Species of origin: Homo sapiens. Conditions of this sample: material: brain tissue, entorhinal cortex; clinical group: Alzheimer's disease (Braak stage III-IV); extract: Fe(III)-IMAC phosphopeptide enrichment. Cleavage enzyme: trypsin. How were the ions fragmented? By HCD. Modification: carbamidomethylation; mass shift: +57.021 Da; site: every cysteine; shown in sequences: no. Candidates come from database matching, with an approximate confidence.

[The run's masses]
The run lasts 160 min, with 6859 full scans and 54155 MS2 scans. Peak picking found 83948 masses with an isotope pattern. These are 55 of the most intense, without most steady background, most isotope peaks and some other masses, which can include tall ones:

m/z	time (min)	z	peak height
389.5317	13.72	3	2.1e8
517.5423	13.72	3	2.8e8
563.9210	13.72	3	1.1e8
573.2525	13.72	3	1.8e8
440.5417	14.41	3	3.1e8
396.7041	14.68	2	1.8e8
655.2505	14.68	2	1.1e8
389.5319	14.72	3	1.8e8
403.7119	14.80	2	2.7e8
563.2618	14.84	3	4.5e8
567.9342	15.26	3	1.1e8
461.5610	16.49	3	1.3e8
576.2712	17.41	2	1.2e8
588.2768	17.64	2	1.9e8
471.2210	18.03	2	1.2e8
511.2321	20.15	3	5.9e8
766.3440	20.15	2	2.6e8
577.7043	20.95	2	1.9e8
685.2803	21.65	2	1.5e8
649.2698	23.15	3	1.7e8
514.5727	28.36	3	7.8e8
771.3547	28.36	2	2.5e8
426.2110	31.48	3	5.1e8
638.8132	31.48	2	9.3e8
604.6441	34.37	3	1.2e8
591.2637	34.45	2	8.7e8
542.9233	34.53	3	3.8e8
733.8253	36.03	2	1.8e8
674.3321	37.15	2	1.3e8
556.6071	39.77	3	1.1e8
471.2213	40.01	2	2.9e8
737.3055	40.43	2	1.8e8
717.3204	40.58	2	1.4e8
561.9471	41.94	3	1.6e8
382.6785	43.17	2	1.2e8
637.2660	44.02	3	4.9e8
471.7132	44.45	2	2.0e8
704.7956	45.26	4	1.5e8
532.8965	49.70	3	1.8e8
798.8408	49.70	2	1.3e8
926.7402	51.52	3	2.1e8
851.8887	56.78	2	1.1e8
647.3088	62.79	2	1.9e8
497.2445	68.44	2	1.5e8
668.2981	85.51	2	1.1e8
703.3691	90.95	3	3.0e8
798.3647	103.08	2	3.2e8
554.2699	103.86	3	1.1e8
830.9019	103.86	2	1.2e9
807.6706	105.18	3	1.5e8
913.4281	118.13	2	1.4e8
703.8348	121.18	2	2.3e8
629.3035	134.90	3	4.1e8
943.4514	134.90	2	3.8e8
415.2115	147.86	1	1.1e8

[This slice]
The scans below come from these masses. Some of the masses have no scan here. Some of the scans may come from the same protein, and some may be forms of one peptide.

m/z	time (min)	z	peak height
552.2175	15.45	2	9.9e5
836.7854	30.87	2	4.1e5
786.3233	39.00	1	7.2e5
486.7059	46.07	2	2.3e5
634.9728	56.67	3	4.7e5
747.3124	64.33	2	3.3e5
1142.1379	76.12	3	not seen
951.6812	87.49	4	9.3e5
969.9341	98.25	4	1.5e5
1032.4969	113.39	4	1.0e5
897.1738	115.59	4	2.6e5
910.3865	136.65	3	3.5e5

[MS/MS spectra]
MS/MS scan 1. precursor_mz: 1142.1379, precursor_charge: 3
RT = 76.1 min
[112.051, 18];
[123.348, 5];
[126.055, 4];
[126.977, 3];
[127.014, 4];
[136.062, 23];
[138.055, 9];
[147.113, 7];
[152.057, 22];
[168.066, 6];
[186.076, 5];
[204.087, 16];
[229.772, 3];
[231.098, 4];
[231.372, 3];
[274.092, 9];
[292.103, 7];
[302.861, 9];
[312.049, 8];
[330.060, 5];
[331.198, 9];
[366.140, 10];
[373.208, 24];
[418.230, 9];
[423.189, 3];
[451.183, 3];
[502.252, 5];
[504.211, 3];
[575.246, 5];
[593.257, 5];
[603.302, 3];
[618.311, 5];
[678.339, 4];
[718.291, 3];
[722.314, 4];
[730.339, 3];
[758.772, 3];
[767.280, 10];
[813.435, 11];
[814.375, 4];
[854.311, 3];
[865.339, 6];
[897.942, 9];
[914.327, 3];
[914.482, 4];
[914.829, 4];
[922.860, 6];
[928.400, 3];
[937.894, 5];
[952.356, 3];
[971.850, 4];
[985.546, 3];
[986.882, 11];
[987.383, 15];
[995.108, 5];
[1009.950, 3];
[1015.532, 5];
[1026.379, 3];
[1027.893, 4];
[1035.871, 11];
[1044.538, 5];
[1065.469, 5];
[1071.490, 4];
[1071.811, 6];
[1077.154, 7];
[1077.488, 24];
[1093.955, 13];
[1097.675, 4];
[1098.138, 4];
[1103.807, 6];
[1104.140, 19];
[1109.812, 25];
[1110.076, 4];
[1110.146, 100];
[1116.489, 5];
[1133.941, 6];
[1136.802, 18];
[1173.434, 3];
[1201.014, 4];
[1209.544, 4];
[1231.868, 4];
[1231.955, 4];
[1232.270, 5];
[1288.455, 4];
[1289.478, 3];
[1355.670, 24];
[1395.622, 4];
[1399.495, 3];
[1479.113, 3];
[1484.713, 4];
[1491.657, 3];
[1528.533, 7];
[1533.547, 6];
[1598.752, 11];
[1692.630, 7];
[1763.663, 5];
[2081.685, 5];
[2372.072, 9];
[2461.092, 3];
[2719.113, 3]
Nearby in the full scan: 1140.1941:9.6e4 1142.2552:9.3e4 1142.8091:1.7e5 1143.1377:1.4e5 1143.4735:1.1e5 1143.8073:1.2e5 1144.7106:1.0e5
Candidates:
#1 TEDERVT(ph)NHEDGS(ph)PVNEPNETTPLTEPEK [0.65]
#2 T(ph)EDERVTNHEDGS(ph)PVNEPNETTPLTEPEK [0.30]
The site of the modification is ambiguous.
Protein: Neural cell adhesion molecule 2 (NCAM2, O15394)
Assignments for the first candidate: 1355.67 y12 | 373.21 y3 | 1598.75 y14 | 813.44 y7 | 897.94 y16^2+ | 147.11 y1 | 502.25 y4 | 1015.53 y9 | 678.34 y12^2+ | 231.10 b2 | 914.48 y8 | 1484.71 y13 | 603.30 y5 | 1009.95 y18^2+ | 1026.38 b17-H2O^2+ | 730.34 b6

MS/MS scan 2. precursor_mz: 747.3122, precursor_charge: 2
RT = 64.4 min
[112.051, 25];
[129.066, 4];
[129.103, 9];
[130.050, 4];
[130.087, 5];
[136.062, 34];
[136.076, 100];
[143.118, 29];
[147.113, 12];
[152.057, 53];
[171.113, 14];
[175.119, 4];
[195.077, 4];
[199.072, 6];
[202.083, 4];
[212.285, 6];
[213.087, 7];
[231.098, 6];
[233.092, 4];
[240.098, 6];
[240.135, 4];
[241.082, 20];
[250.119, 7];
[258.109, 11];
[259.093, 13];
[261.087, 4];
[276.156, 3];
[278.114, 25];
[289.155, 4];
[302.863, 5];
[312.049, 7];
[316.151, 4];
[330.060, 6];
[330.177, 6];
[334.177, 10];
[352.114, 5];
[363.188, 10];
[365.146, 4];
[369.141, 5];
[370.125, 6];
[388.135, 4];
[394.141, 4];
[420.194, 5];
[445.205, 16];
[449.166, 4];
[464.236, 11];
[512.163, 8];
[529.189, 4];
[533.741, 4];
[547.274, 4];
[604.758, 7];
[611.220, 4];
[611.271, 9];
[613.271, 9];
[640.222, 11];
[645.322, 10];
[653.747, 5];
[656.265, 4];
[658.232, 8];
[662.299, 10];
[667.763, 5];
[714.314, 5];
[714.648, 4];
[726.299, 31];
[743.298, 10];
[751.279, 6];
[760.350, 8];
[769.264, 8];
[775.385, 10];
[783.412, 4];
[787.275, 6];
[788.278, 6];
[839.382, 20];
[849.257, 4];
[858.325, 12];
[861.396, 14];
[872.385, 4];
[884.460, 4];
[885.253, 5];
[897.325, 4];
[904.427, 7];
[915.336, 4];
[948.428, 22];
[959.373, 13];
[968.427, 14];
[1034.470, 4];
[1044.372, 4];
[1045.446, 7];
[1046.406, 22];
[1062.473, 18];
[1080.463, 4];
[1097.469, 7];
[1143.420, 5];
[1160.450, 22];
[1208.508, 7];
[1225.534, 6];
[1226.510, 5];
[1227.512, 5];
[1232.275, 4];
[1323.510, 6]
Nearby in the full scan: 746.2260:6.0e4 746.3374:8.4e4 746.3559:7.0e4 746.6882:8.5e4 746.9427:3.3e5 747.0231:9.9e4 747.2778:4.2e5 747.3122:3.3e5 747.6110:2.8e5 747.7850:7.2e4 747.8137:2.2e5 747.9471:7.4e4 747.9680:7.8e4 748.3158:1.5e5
Candidates:
#1 GLYNSTDSLDS(ph)NK [0.98]
Protein: Disks large-associated protein 2 (DLGAP2, Q9P1A6)
Assignments: 136.08 imm(Y) | 143.12 a2 | 1046.41 y9 | 948.43 y9-H3PO4 | 1160.45 y10 | 1062.47 y10-H3PO4 | 445.21 y4-H3PO4 | 861.40 y8-H3PO4 | 171.11 b2 | 959.37 y8 | 147.11 y1 | 858.33 y7 | 334.18 b3 | 645.32 y6-H3PO4 | 743.30 y6 | 129.10 y1-H2O | 613.27 y11-H3PO4^2+ | 760.35 y7-H3PO4 | 1323.51 y11 | 330.18 y3-H3PO4 | 1225.53 y11-H3PO4 | 653.75 y11-NH3^2+ | 1143.42 y10-NH3 | 130.09 y1-NH3 | 365.15 YNS internal | 316.15 DSL internal | 656.27 y5

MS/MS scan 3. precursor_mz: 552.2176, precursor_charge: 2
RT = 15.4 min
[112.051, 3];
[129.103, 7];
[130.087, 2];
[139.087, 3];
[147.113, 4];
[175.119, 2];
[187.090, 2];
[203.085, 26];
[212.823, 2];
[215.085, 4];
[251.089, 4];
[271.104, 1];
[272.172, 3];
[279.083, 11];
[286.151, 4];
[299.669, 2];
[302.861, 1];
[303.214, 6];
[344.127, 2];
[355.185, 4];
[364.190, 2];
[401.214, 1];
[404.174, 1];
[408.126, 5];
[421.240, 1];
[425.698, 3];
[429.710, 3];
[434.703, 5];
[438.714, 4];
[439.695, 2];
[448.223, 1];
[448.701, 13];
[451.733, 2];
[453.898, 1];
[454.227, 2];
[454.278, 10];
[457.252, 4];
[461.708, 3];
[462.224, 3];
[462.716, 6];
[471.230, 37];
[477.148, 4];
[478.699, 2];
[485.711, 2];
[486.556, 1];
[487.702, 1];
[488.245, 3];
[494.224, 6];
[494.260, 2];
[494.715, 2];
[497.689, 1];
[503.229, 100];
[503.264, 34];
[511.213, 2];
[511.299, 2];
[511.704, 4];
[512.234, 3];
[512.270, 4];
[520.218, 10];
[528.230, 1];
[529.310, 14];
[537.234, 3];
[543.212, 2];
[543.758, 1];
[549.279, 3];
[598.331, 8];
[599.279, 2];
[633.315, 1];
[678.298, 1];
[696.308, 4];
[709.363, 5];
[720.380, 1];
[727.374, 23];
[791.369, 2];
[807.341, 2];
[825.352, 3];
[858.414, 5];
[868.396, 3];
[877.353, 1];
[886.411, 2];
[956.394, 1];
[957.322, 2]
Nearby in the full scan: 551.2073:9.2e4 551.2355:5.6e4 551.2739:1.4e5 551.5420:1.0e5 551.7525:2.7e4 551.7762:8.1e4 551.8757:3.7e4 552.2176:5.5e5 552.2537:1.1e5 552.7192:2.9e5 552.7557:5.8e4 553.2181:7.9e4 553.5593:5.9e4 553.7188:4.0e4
Candidates:
#1 M(ox)MES(ph)PERK [0.99]
Protein: Disks large-associated protein 2 (DLGAP2, Q9P1A6)
Assignments: 503.23 parent-H3PO4^2+ | 727.37 y6-H3PO4 | 529.31 y4 | 279.08 b2 | 520.22 parent-CH4SO^2+ | 598.33 y5-H3PO4 | 129.10 y1-H2O | 303.21 y2 | 858.41 y7-H3PO4 | 408.13 b3 | 147.11 y1 | 215.09 b2-CH4SO | 696.31 y5 | 477.15 b4-H3PO4 | 251.09 a2 | 286.15 ER internal | 429.71 y7-H3PO4^2+ | 825.35 y6 | 299.67 y5-H3PO4^2+ | 807.34 y6-H2O | 364.19 y6-H3PO4^2+ | 478.70 y7^2+ | 130.09 y1-NH3 | 344.13 b3-CH4SO | 543.21 parent-H2O^2+ | 511.30 y4-H2O | 957.32 b7 | 404.17 y6-H2O^2+ | 678.30 y5-H2O | 956.39 y7

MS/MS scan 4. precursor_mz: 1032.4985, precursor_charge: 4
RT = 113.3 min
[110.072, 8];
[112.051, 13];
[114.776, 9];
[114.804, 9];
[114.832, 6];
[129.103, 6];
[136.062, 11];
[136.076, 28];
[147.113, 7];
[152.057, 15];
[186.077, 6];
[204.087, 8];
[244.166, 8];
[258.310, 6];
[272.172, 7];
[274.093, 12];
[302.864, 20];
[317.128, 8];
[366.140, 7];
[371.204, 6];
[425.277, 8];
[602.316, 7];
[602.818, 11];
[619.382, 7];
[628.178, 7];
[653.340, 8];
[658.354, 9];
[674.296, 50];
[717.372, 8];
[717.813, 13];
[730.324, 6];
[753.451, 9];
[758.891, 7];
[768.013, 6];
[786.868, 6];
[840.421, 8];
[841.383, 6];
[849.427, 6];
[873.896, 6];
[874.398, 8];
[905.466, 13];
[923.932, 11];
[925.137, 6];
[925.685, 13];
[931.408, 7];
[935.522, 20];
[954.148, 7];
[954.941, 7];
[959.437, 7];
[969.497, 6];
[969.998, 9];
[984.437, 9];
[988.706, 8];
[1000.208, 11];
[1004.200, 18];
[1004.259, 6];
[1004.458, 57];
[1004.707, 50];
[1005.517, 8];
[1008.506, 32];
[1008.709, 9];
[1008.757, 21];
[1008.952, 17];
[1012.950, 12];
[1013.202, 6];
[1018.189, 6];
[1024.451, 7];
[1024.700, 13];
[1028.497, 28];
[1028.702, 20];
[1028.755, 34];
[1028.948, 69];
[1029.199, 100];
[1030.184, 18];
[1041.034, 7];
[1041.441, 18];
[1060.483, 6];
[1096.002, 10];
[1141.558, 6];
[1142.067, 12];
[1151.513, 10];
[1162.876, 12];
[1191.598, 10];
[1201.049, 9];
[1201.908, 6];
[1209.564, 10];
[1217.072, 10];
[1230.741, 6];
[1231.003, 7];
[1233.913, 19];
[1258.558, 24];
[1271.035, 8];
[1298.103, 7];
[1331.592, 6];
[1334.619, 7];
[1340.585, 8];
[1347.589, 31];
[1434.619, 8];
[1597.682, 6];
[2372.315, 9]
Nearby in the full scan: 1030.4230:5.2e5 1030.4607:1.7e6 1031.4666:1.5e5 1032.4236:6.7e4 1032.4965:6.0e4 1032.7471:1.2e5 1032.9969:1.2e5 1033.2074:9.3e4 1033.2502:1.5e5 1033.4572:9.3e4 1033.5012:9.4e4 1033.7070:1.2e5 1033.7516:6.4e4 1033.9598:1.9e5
Candidates:
#1 SIGQRPLGEHQTQTYLQAASDVPVGHSLDPAANY(ph)NSPK [0.55]
#2 something else [0.45]
Protein: Disks large-associated protein 2 (DLGAP2, Q9P1A6), if the peptide is right
Assignments: 136.08 imm(Y) | 1041.44 y9 | 905.47 b16^2+ | 1142.07 b21^2+ 13C | 970.00 b17^2+ 13C | 110.07 imm(H) | 874.40 y16^2+ 13C | 244.17 y2 | 602.32 b11^2+ | 147.11 y1 | 1024.45 y19^2+ | 969.50 b17^2+ | 1141.56 b21^2+ | 129.10 y1-H2O | 873.90 y16^2+

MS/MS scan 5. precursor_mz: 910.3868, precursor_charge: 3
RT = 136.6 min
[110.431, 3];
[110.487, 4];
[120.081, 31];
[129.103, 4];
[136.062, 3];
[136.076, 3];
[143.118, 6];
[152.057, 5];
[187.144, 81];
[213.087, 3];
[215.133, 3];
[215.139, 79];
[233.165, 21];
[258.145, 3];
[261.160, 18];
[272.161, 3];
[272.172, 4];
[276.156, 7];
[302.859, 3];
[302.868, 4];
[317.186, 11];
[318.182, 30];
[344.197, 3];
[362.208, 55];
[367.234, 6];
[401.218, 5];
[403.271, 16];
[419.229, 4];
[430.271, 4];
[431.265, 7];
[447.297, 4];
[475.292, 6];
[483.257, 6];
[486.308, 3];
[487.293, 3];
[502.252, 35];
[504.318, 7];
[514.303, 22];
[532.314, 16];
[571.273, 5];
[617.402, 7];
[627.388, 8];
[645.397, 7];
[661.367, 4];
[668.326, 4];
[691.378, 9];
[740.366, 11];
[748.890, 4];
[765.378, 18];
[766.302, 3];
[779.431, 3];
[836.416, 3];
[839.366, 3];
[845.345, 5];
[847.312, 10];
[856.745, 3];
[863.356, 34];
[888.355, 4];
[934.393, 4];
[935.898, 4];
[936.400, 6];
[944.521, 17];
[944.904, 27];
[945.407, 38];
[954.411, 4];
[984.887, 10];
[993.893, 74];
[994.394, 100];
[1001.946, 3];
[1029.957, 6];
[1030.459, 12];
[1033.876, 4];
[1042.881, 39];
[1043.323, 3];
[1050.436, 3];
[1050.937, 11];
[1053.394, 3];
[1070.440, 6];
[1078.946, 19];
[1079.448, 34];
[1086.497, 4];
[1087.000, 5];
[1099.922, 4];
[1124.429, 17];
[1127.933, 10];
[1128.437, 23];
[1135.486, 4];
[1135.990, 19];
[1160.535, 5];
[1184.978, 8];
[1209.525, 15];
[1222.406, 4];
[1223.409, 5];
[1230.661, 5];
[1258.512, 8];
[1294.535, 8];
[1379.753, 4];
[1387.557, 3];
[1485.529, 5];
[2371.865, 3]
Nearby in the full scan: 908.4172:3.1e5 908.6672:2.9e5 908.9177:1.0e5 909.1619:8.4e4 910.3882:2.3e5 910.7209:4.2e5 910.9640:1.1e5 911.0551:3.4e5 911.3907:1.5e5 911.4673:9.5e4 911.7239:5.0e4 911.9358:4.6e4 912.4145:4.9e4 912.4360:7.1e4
Candidates:
#1 TLFLGIPDENFEDHS(ph)APPS(ph)PEEK [0.99]
Protein: Mitogen-activated protein kinase kinase kinase 5 (MAP3K5, Q99683)
Assignments: 994.39 y17-H3PO4^2+ 13C | 187.14 a2 | 215.14 b2 | 993.89 y17-H3PO4^2+ | 362.21 b3 | 1042.88 y17^2+ | 502.25 y4 | 1079.45 y19-H3PO4^2+ 13C | 863.36 y7 | 120.08 imm(F) | 318.18 FLG internal | 1128.44 y19^2+ 13C | 514.30 b5-H2O | 233.17 LF-CO internal | 1078.95 y19-H3PO4^2+ | 261.16 LF internal | 765.38 y7-H3PO4 | 532.31 b5 | 1127.93 y19^2+ | 627.39 b6-H2O | 504.32 a5 | 617.40 a6 | 431.27 LFLG internal | 645.40 b6 | 276.16 y2 | 475.29 b4 | 845.35 y7-H2O | 571.27 y5-H3PO4 | 1135.49 y20-H3PO4^2+ | 934.39 y8 | 129.10 y1-H2O | 447.30 a4 | 1033.88 y17-H2O^2+ | 668.33 y6-H3PO4 | 213.09 PD internal | 1050.44 y18-H3PO4^2+ | 258.15 y2-H2O | 766.30 y6 | 836.42 y8-H3PO4 | 344.20 b3-H2O

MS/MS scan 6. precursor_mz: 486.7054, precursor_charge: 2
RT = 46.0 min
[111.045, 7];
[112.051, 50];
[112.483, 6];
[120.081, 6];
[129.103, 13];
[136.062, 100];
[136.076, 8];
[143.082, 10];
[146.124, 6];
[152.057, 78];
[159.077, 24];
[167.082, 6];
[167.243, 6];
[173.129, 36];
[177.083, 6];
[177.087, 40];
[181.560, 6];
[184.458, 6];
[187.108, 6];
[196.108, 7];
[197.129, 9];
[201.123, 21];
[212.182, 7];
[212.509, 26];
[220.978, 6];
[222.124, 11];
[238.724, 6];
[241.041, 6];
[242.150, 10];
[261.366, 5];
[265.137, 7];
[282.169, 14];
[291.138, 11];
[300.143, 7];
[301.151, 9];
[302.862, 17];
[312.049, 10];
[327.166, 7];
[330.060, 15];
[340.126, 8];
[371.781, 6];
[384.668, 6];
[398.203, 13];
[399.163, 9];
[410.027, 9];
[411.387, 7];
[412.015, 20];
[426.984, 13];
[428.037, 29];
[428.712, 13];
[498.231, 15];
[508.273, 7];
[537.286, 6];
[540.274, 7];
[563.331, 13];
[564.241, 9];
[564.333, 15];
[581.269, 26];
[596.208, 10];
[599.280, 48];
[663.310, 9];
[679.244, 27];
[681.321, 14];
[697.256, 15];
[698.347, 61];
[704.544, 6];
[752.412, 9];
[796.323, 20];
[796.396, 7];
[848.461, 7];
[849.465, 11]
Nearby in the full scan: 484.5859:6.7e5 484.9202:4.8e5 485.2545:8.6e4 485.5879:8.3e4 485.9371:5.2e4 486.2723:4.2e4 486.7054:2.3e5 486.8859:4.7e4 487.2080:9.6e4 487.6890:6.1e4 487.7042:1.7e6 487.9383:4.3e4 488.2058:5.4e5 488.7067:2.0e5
Candidates:
#1 SLS(ph)QSNVAS [0.70]
#2 SLSQS(ph)NVAS [0.20]
The site of the modification is ambiguous.
Protein: Adenylate cyclase type 2 (ADCY2, Q08462)
Assignments for the first candidate: 698.35 b7-H3PO4 | 599.28 b6-H3PO4 | 177.09 y2 | 173.13 a2 | 679.24 b6-H2O | 159.08 y2-H2O | 201.12 b2 | 796.32 b7 | 697.26 b6 | 398.20 b4-H3PO4 | 301.15 SNV internal | 340.13 a3

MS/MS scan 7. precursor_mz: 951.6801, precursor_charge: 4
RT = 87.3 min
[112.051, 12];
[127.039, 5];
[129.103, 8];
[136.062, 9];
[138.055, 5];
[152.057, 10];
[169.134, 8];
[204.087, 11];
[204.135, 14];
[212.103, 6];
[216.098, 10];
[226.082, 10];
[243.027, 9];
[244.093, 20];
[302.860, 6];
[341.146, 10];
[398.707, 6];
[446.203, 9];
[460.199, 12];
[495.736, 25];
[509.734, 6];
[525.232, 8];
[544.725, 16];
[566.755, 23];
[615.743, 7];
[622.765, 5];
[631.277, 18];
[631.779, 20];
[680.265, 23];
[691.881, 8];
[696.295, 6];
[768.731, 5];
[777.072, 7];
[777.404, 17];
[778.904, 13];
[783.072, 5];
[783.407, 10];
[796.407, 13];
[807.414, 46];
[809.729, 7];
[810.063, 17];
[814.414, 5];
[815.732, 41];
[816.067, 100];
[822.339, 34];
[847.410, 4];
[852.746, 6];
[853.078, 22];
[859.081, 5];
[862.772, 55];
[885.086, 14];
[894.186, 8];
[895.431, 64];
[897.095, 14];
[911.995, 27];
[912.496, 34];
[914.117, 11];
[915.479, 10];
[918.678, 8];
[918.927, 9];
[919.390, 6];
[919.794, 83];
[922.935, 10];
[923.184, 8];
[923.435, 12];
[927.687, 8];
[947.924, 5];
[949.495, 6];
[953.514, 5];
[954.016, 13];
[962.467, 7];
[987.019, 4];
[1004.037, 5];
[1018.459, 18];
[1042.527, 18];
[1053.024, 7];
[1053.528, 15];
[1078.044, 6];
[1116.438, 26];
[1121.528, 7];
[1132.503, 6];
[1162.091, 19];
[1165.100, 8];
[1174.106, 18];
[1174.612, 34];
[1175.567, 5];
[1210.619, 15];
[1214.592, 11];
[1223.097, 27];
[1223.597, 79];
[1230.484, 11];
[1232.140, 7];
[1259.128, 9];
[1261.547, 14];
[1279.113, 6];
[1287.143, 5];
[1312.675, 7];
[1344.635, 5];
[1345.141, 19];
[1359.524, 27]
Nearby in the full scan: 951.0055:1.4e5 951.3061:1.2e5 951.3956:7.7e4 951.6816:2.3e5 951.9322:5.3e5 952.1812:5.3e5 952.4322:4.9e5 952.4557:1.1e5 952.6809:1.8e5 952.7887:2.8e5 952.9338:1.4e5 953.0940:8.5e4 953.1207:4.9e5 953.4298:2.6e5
Candidates:
#1 VTNHEDGS(ph)PVNEPNETT(ph)PLTEPEKLPLKEEDGK [0.85]
#2 something else [0.15]
Protein: Neural cell adhesion molecule 2 (NCAM2, O15394)
Assignments: 816.07 y21^3+ 13C | 815.73 y21^3+ | 822.34 b8-H3PO4 | 1174.61 y21-H3PO4^2+ 13C | 912.50 y16^2+ 13C | 1223.10 y21^2+ | 1359.52 b12 | 912.00 y16^2+ | 1116.44 b10 | 680.27 b12^2+ | 566.76 b11-H3PO4^2+ | 631.78 b12-H3PO4^2+ 13C | 1174.11 y21-H3PO4^2+ | 1018.46 b10-H3PO4 | 631.28 b12-H3PO4^2+ | 1053.53 y18^2+ 13C | 204.14 y2 | 1261.55 b12-H3PO4 | 460.20 b9-H3PO4^2+ | 1214.59 y21-NH3^2+ | 1230.48 b11 | 915.48 y8 | 341.15 NEP internal | 691.88 y12^2+ | 129.10 y1-H2O | 1053.02 y18^2+ | 615.74 b11^2+ | 1279.11 y22-NH3^2+ | 696.30 b6 | 509.73 b10-H3PO4^2+ | 919.39 b9-H3PO4 | 1132.50 b11-H3PO4 | 953.51 y17-H3PO4^2+ | 1004.04 y18-H3PO4^2+ | 1344.64 y23^2+

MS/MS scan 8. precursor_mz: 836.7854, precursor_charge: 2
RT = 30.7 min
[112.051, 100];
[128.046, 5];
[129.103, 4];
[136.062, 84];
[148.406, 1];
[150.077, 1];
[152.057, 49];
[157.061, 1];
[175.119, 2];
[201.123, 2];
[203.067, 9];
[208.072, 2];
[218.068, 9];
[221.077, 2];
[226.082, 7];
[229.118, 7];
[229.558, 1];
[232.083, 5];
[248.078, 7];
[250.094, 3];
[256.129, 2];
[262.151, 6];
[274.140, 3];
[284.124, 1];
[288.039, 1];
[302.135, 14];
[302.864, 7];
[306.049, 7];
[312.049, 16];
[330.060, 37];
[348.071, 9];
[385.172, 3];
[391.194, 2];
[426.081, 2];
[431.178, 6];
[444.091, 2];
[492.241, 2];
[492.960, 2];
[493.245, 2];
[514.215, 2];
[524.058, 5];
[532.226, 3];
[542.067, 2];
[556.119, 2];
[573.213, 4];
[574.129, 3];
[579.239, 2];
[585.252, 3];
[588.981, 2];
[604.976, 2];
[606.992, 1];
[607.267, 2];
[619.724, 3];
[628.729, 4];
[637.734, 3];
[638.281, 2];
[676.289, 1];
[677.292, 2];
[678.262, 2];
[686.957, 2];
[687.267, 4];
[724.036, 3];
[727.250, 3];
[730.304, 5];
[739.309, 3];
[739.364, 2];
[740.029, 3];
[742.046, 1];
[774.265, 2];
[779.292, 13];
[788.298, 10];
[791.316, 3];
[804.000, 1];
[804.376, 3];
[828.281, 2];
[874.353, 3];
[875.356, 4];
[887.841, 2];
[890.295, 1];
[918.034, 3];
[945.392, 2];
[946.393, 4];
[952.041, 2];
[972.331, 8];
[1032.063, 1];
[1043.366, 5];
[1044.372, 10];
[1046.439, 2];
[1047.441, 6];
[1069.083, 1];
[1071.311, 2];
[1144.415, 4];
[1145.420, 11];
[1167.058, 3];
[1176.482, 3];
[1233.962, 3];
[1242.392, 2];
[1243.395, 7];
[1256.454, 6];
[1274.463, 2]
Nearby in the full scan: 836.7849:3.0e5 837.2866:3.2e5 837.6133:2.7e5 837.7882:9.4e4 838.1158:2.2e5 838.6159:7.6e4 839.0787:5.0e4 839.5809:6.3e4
Candidates:
#1 SDVETAT(ph)DS(ph)DTESR [0.90]
Protein: Disks large-associated protein 2 (DLGAP2, Q9P1A6)
Assignments: 302.14 b3 | 203.07 b2 | 972.33 y8-H3PO4 | 262.15 y2 | 431.18 b4 | 1043.37 y9-H3PO4 | 1144.42 y10-H3PO4 | 791.32 y7-H3PO4 | 585.25 b6-H2O | 274.14 a3 | 532.23 b5 | 175.12 y1 | 391.19 y3 | 492.24 y4 | 774.27 y6 | 514.22 b5-H2O | 607.27 y5 | 1242.39 y10 | 284.12 b3-H2O | 676.29 y6-H3PO4

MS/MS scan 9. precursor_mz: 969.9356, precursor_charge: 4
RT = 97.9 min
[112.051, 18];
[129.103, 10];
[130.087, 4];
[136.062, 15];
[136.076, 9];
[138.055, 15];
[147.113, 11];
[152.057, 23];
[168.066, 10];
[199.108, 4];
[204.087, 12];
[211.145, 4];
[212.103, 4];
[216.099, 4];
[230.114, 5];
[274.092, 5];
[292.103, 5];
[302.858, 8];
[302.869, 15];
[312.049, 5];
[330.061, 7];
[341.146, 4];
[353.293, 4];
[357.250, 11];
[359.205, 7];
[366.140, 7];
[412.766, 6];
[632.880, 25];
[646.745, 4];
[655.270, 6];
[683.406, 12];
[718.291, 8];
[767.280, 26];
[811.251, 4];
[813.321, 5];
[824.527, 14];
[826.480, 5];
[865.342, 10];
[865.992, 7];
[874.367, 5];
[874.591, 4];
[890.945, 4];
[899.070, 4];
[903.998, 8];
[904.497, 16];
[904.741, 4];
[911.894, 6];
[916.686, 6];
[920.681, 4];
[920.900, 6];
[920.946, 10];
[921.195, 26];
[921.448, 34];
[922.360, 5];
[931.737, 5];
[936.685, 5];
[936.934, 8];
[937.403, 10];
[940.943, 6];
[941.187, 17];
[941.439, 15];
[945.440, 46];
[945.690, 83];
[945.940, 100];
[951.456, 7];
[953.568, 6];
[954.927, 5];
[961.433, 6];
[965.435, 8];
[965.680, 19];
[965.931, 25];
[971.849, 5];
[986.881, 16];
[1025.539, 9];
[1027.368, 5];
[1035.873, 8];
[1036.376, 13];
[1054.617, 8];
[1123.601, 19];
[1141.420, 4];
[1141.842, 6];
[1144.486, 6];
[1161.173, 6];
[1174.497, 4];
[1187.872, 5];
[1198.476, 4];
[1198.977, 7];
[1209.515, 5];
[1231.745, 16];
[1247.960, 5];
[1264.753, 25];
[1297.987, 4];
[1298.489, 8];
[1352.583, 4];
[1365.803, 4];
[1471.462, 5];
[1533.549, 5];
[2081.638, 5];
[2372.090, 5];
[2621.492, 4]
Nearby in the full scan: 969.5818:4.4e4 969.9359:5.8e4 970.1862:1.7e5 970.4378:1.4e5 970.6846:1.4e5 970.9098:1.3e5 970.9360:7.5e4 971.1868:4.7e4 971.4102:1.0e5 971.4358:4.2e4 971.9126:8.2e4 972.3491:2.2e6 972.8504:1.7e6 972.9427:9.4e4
Candidates:
#1 T(ph)EDERVT(ph)N(deam)HEDGSPVNEPNETTPLTEPEKLPLK [0.90]
Protein: Neural cell adhesion molecule 2 (NCAM2, O15394)
Assignments: 945.94 parent-H3PO4^4+ 13C2 | 945.69 parent-H3PO4^4+ 13C | 945.44 parent-H3PO4^4+ | 767.28 b13-H3PO4^2+ | 1264.75 y11 | 965.93 parent-NH3^4+ 13C | 632.88 y11^2+ | 1123.60 y20^2+ | 965.68 parent-NH3^4+ | 986.88 b17-H3PO4^2+ | 904.50 y16^2+ 13C | 824.53 y7 | 1036.38 b17^2+ 13C | 683.41 y12^2+ | 357.25 y3 | 147.11 y1 | 865.34 b15-H3PO4^2+ | 129.10 y1-H2O | 1025.54 y18^2+ | 1035.87 b17^2+ | 965.44 parent-H2O^4+ | 1298.49 b22-H2O^2+ 13C | 904.00 y16^2+ | 1054.62 y9 | 412.77 y7^2+ | 953.57 y8 | 922.36 b16-H3PO4^2+ | 1027.37 b17-NH3^2+ | 1533.55 b13-H3PO4 | 1247.96 b21-NH3^2+ | 1141.42 b19^2+ | 1297.99 b22-H2O^2+ | 1365.80 y12 | 341.15 NEP internal | 130.09 y1-NH3

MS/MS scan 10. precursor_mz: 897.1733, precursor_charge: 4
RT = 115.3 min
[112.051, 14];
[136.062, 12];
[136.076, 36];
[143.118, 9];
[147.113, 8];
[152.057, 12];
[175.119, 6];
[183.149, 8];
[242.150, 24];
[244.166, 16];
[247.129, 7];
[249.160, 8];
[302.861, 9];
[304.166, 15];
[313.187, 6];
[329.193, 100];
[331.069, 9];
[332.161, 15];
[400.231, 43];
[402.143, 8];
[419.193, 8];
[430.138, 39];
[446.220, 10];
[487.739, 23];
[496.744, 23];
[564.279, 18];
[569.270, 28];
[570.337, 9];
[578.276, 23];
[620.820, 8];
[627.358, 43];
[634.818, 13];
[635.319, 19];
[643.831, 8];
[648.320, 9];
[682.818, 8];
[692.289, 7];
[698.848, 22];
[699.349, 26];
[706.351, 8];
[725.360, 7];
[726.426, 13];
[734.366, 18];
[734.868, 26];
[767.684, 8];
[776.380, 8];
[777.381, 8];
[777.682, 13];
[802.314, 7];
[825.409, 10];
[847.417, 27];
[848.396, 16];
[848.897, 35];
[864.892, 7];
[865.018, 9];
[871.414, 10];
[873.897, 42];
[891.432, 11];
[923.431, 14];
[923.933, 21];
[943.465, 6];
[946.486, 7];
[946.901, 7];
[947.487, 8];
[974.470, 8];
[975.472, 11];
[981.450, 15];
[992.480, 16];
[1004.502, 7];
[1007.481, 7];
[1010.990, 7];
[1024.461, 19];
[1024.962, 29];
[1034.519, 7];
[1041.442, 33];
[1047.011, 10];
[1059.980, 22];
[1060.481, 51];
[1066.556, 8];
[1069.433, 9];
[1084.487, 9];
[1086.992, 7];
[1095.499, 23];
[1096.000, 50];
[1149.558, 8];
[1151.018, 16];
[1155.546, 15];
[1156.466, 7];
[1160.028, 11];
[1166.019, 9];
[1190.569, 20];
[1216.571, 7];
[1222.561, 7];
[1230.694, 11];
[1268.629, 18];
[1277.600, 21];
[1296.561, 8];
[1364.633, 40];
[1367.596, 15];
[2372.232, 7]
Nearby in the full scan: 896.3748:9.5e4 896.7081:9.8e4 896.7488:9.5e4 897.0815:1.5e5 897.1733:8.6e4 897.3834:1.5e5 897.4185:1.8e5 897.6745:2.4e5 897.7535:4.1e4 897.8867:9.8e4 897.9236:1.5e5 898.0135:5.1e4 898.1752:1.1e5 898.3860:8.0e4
Candidates:
#1 PLGEHQTQTYLQAASDVPVGHSLDPAANYNS(ph)PK [0.98]
Protein: Disks large-associated protein 2 (DLGAP2, Q9P1A6)
Assignments: 1060.48 y20^2+ 13C | 1096.00 y21^2+ 13C | 873.90 y16^2+ | 136.08 imm(Y) | 1041.44 y9 | 1024.96 y19^2+ 13C | 569.27 b10-H2O^2+ | 734.87 b13^2+ 13C | 699.35 b12^2+ 13C | 1095.50 y21^2+ | 496.74 b9^2+ | 487.74 b9-H2O^2+ | 578.28 b10^2+ | 1059.98 y20^2+ | 698.85 b12^2+ | 923.93 y17^2+ 13C | 1024.46 y19^2+ | 635.32 b11^2+ 13C | 734.37 b13^2+ | 1268.63 b11 | 992.48 b9 | 244.17 y2 | 1151.02 y22-NH3^2+ | 1155.55 b10 | 923.43 y17^2+ | 634.82 b11^2+ | 891.43 b8 | 1047.01 b20^2+ | 446.22 b8^2+ | 974.47 b9-H2O | 147.11 y1 | 183.15 a2 | 776.38 y15-H3PO4^2+ | 725.36 b13-H2O^2+ | 1086.99 y21-NH3^2+ | 1156.47 y10 | 864.89 y16-H2O^2+ | 1010.99 y20-H3PO4^2+ | 802.31 y6 | 943.47 y9-H3PO4 | 313.19 y3-H3PO4

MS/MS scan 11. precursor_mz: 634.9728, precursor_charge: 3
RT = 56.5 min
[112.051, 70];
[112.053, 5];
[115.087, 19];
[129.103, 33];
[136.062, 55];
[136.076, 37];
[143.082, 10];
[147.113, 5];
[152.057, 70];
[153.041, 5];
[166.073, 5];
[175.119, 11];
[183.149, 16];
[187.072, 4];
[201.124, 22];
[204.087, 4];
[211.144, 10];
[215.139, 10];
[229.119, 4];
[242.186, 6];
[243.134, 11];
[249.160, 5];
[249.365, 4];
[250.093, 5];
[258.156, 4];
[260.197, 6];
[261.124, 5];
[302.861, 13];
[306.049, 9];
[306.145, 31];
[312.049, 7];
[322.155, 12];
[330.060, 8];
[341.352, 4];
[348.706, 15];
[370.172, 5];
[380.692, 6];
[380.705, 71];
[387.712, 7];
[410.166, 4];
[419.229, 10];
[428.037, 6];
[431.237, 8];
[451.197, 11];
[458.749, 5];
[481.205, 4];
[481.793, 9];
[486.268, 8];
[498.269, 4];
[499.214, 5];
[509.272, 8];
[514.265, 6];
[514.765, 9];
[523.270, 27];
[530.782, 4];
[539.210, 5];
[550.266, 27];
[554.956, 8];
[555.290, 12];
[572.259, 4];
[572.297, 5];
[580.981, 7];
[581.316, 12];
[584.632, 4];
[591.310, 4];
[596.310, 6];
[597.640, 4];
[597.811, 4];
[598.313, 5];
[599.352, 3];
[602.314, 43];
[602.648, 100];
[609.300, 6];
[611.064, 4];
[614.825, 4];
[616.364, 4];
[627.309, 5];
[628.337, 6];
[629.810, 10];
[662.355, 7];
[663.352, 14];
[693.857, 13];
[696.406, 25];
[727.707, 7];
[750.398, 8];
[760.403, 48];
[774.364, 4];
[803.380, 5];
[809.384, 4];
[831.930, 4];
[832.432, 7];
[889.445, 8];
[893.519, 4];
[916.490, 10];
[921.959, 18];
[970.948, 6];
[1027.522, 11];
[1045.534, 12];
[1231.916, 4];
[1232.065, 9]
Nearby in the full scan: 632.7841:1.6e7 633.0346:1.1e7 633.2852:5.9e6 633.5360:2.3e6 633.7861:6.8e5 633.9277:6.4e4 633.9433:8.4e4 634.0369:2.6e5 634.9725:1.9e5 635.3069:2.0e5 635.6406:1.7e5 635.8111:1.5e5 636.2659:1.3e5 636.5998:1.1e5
Candidates:
#1 AAYLKDGS(ph)KEPIVEM(ox)R [0.99]
Protein: Neural cell adhesion molecule 2 (NCAM2, O15394)
Assignments: 380.71 y6^2+ | 760.40 y6 | 602.31 parent-H3PO4^3+ | 136.08 imm(Y) | 306.15 b3 | 550.27 y4 | 523.27 b10-H3PO4^2+ | 696.41 y6-CH4SO | 115.09 a2 | 348.71 y6-CH4SO^2+ | 663.35 y5 | 693.86 y12-H3PO4^2+ | 322.16 y2 | 1045.53 b10-H3PO4 | 451.20 y3 | 175.12 y1 | 143.08 b2 | 629.81 y11-H3PO4^2+ | 916.49 b9-H3PO4 | 419.23 b4 | 486.27 y4-CH4SO | 750.40 y13-H3PO4^2+ | 509.27 y8^2+ | 889.45 y7 | 662.36 b6 | 832.43 y14-H3PO4^2+ 13C | 628.34 b12-H3PO4^2+ | 572.30 y10-H3PO4^2+ | 458.75 b9-H3PO4^2+ | 572.26 b10^2+ | 831.93 y14-H3PO4^2+ | 258.16 y2-CH4SO | 599.35 y5-CH4SO

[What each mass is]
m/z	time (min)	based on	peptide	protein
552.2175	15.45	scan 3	M(ox)MES(ph)PERK	DLGAP2
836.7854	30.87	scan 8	SDVETAT(ph)DS(ph)DTESR	DLGAP2
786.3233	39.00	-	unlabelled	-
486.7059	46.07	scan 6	SLS(ph)QSNVAS (site uncertain)	ADCY2
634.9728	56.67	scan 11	AAYLKDGS(ph)KEPIVEM(ox)R	NCAM2
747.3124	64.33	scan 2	GLYNSTDSLDS(ph)NK	DLGAP2
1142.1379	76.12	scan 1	TEDERVT(ph)NHEDGS(ph)PVNEPNETTPLTEPEK (site uncertain)	NCAM2
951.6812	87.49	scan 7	VTNHEDGS(ph)PVNEPNETT(ph)PLTEPEKLPLKEEDGK	NCAM2
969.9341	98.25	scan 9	T(ph)EDERVT(ph)N(deam)HEDGSPVNEPNETTPLTEPEKLPLK	NCAM2
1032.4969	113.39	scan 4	SIGQRPLGEHQTQTYLQAASDVPVGHSLDPAANY(ph)NSPK (uncertain)	DLGAP2, if the peptide is right
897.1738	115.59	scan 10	PLGEHQTQTYLQAASDVPVGHSLDPAANYNS(ph)PK	DLGAP2
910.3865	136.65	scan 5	TLFLGIPDENFEDHS(ph)APPS(ph)PEEK	MAP3K5

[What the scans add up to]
- Scans 1, 7, 9 and 11: 4 peptides of Neural cell adhesion molecule 2 (NCAM2, O15394). These scans cover residues 758-811 of its 837 residues.
- Scans 2, 3, 8 and 10: 4 peptides of Disks large-associated protein 2 (DLGAP2, Q9P1A6). These scans cover residues 474-506, 658-670, 732-745 and 975-982 of its 1054 residues. Scan 4 may belong here too.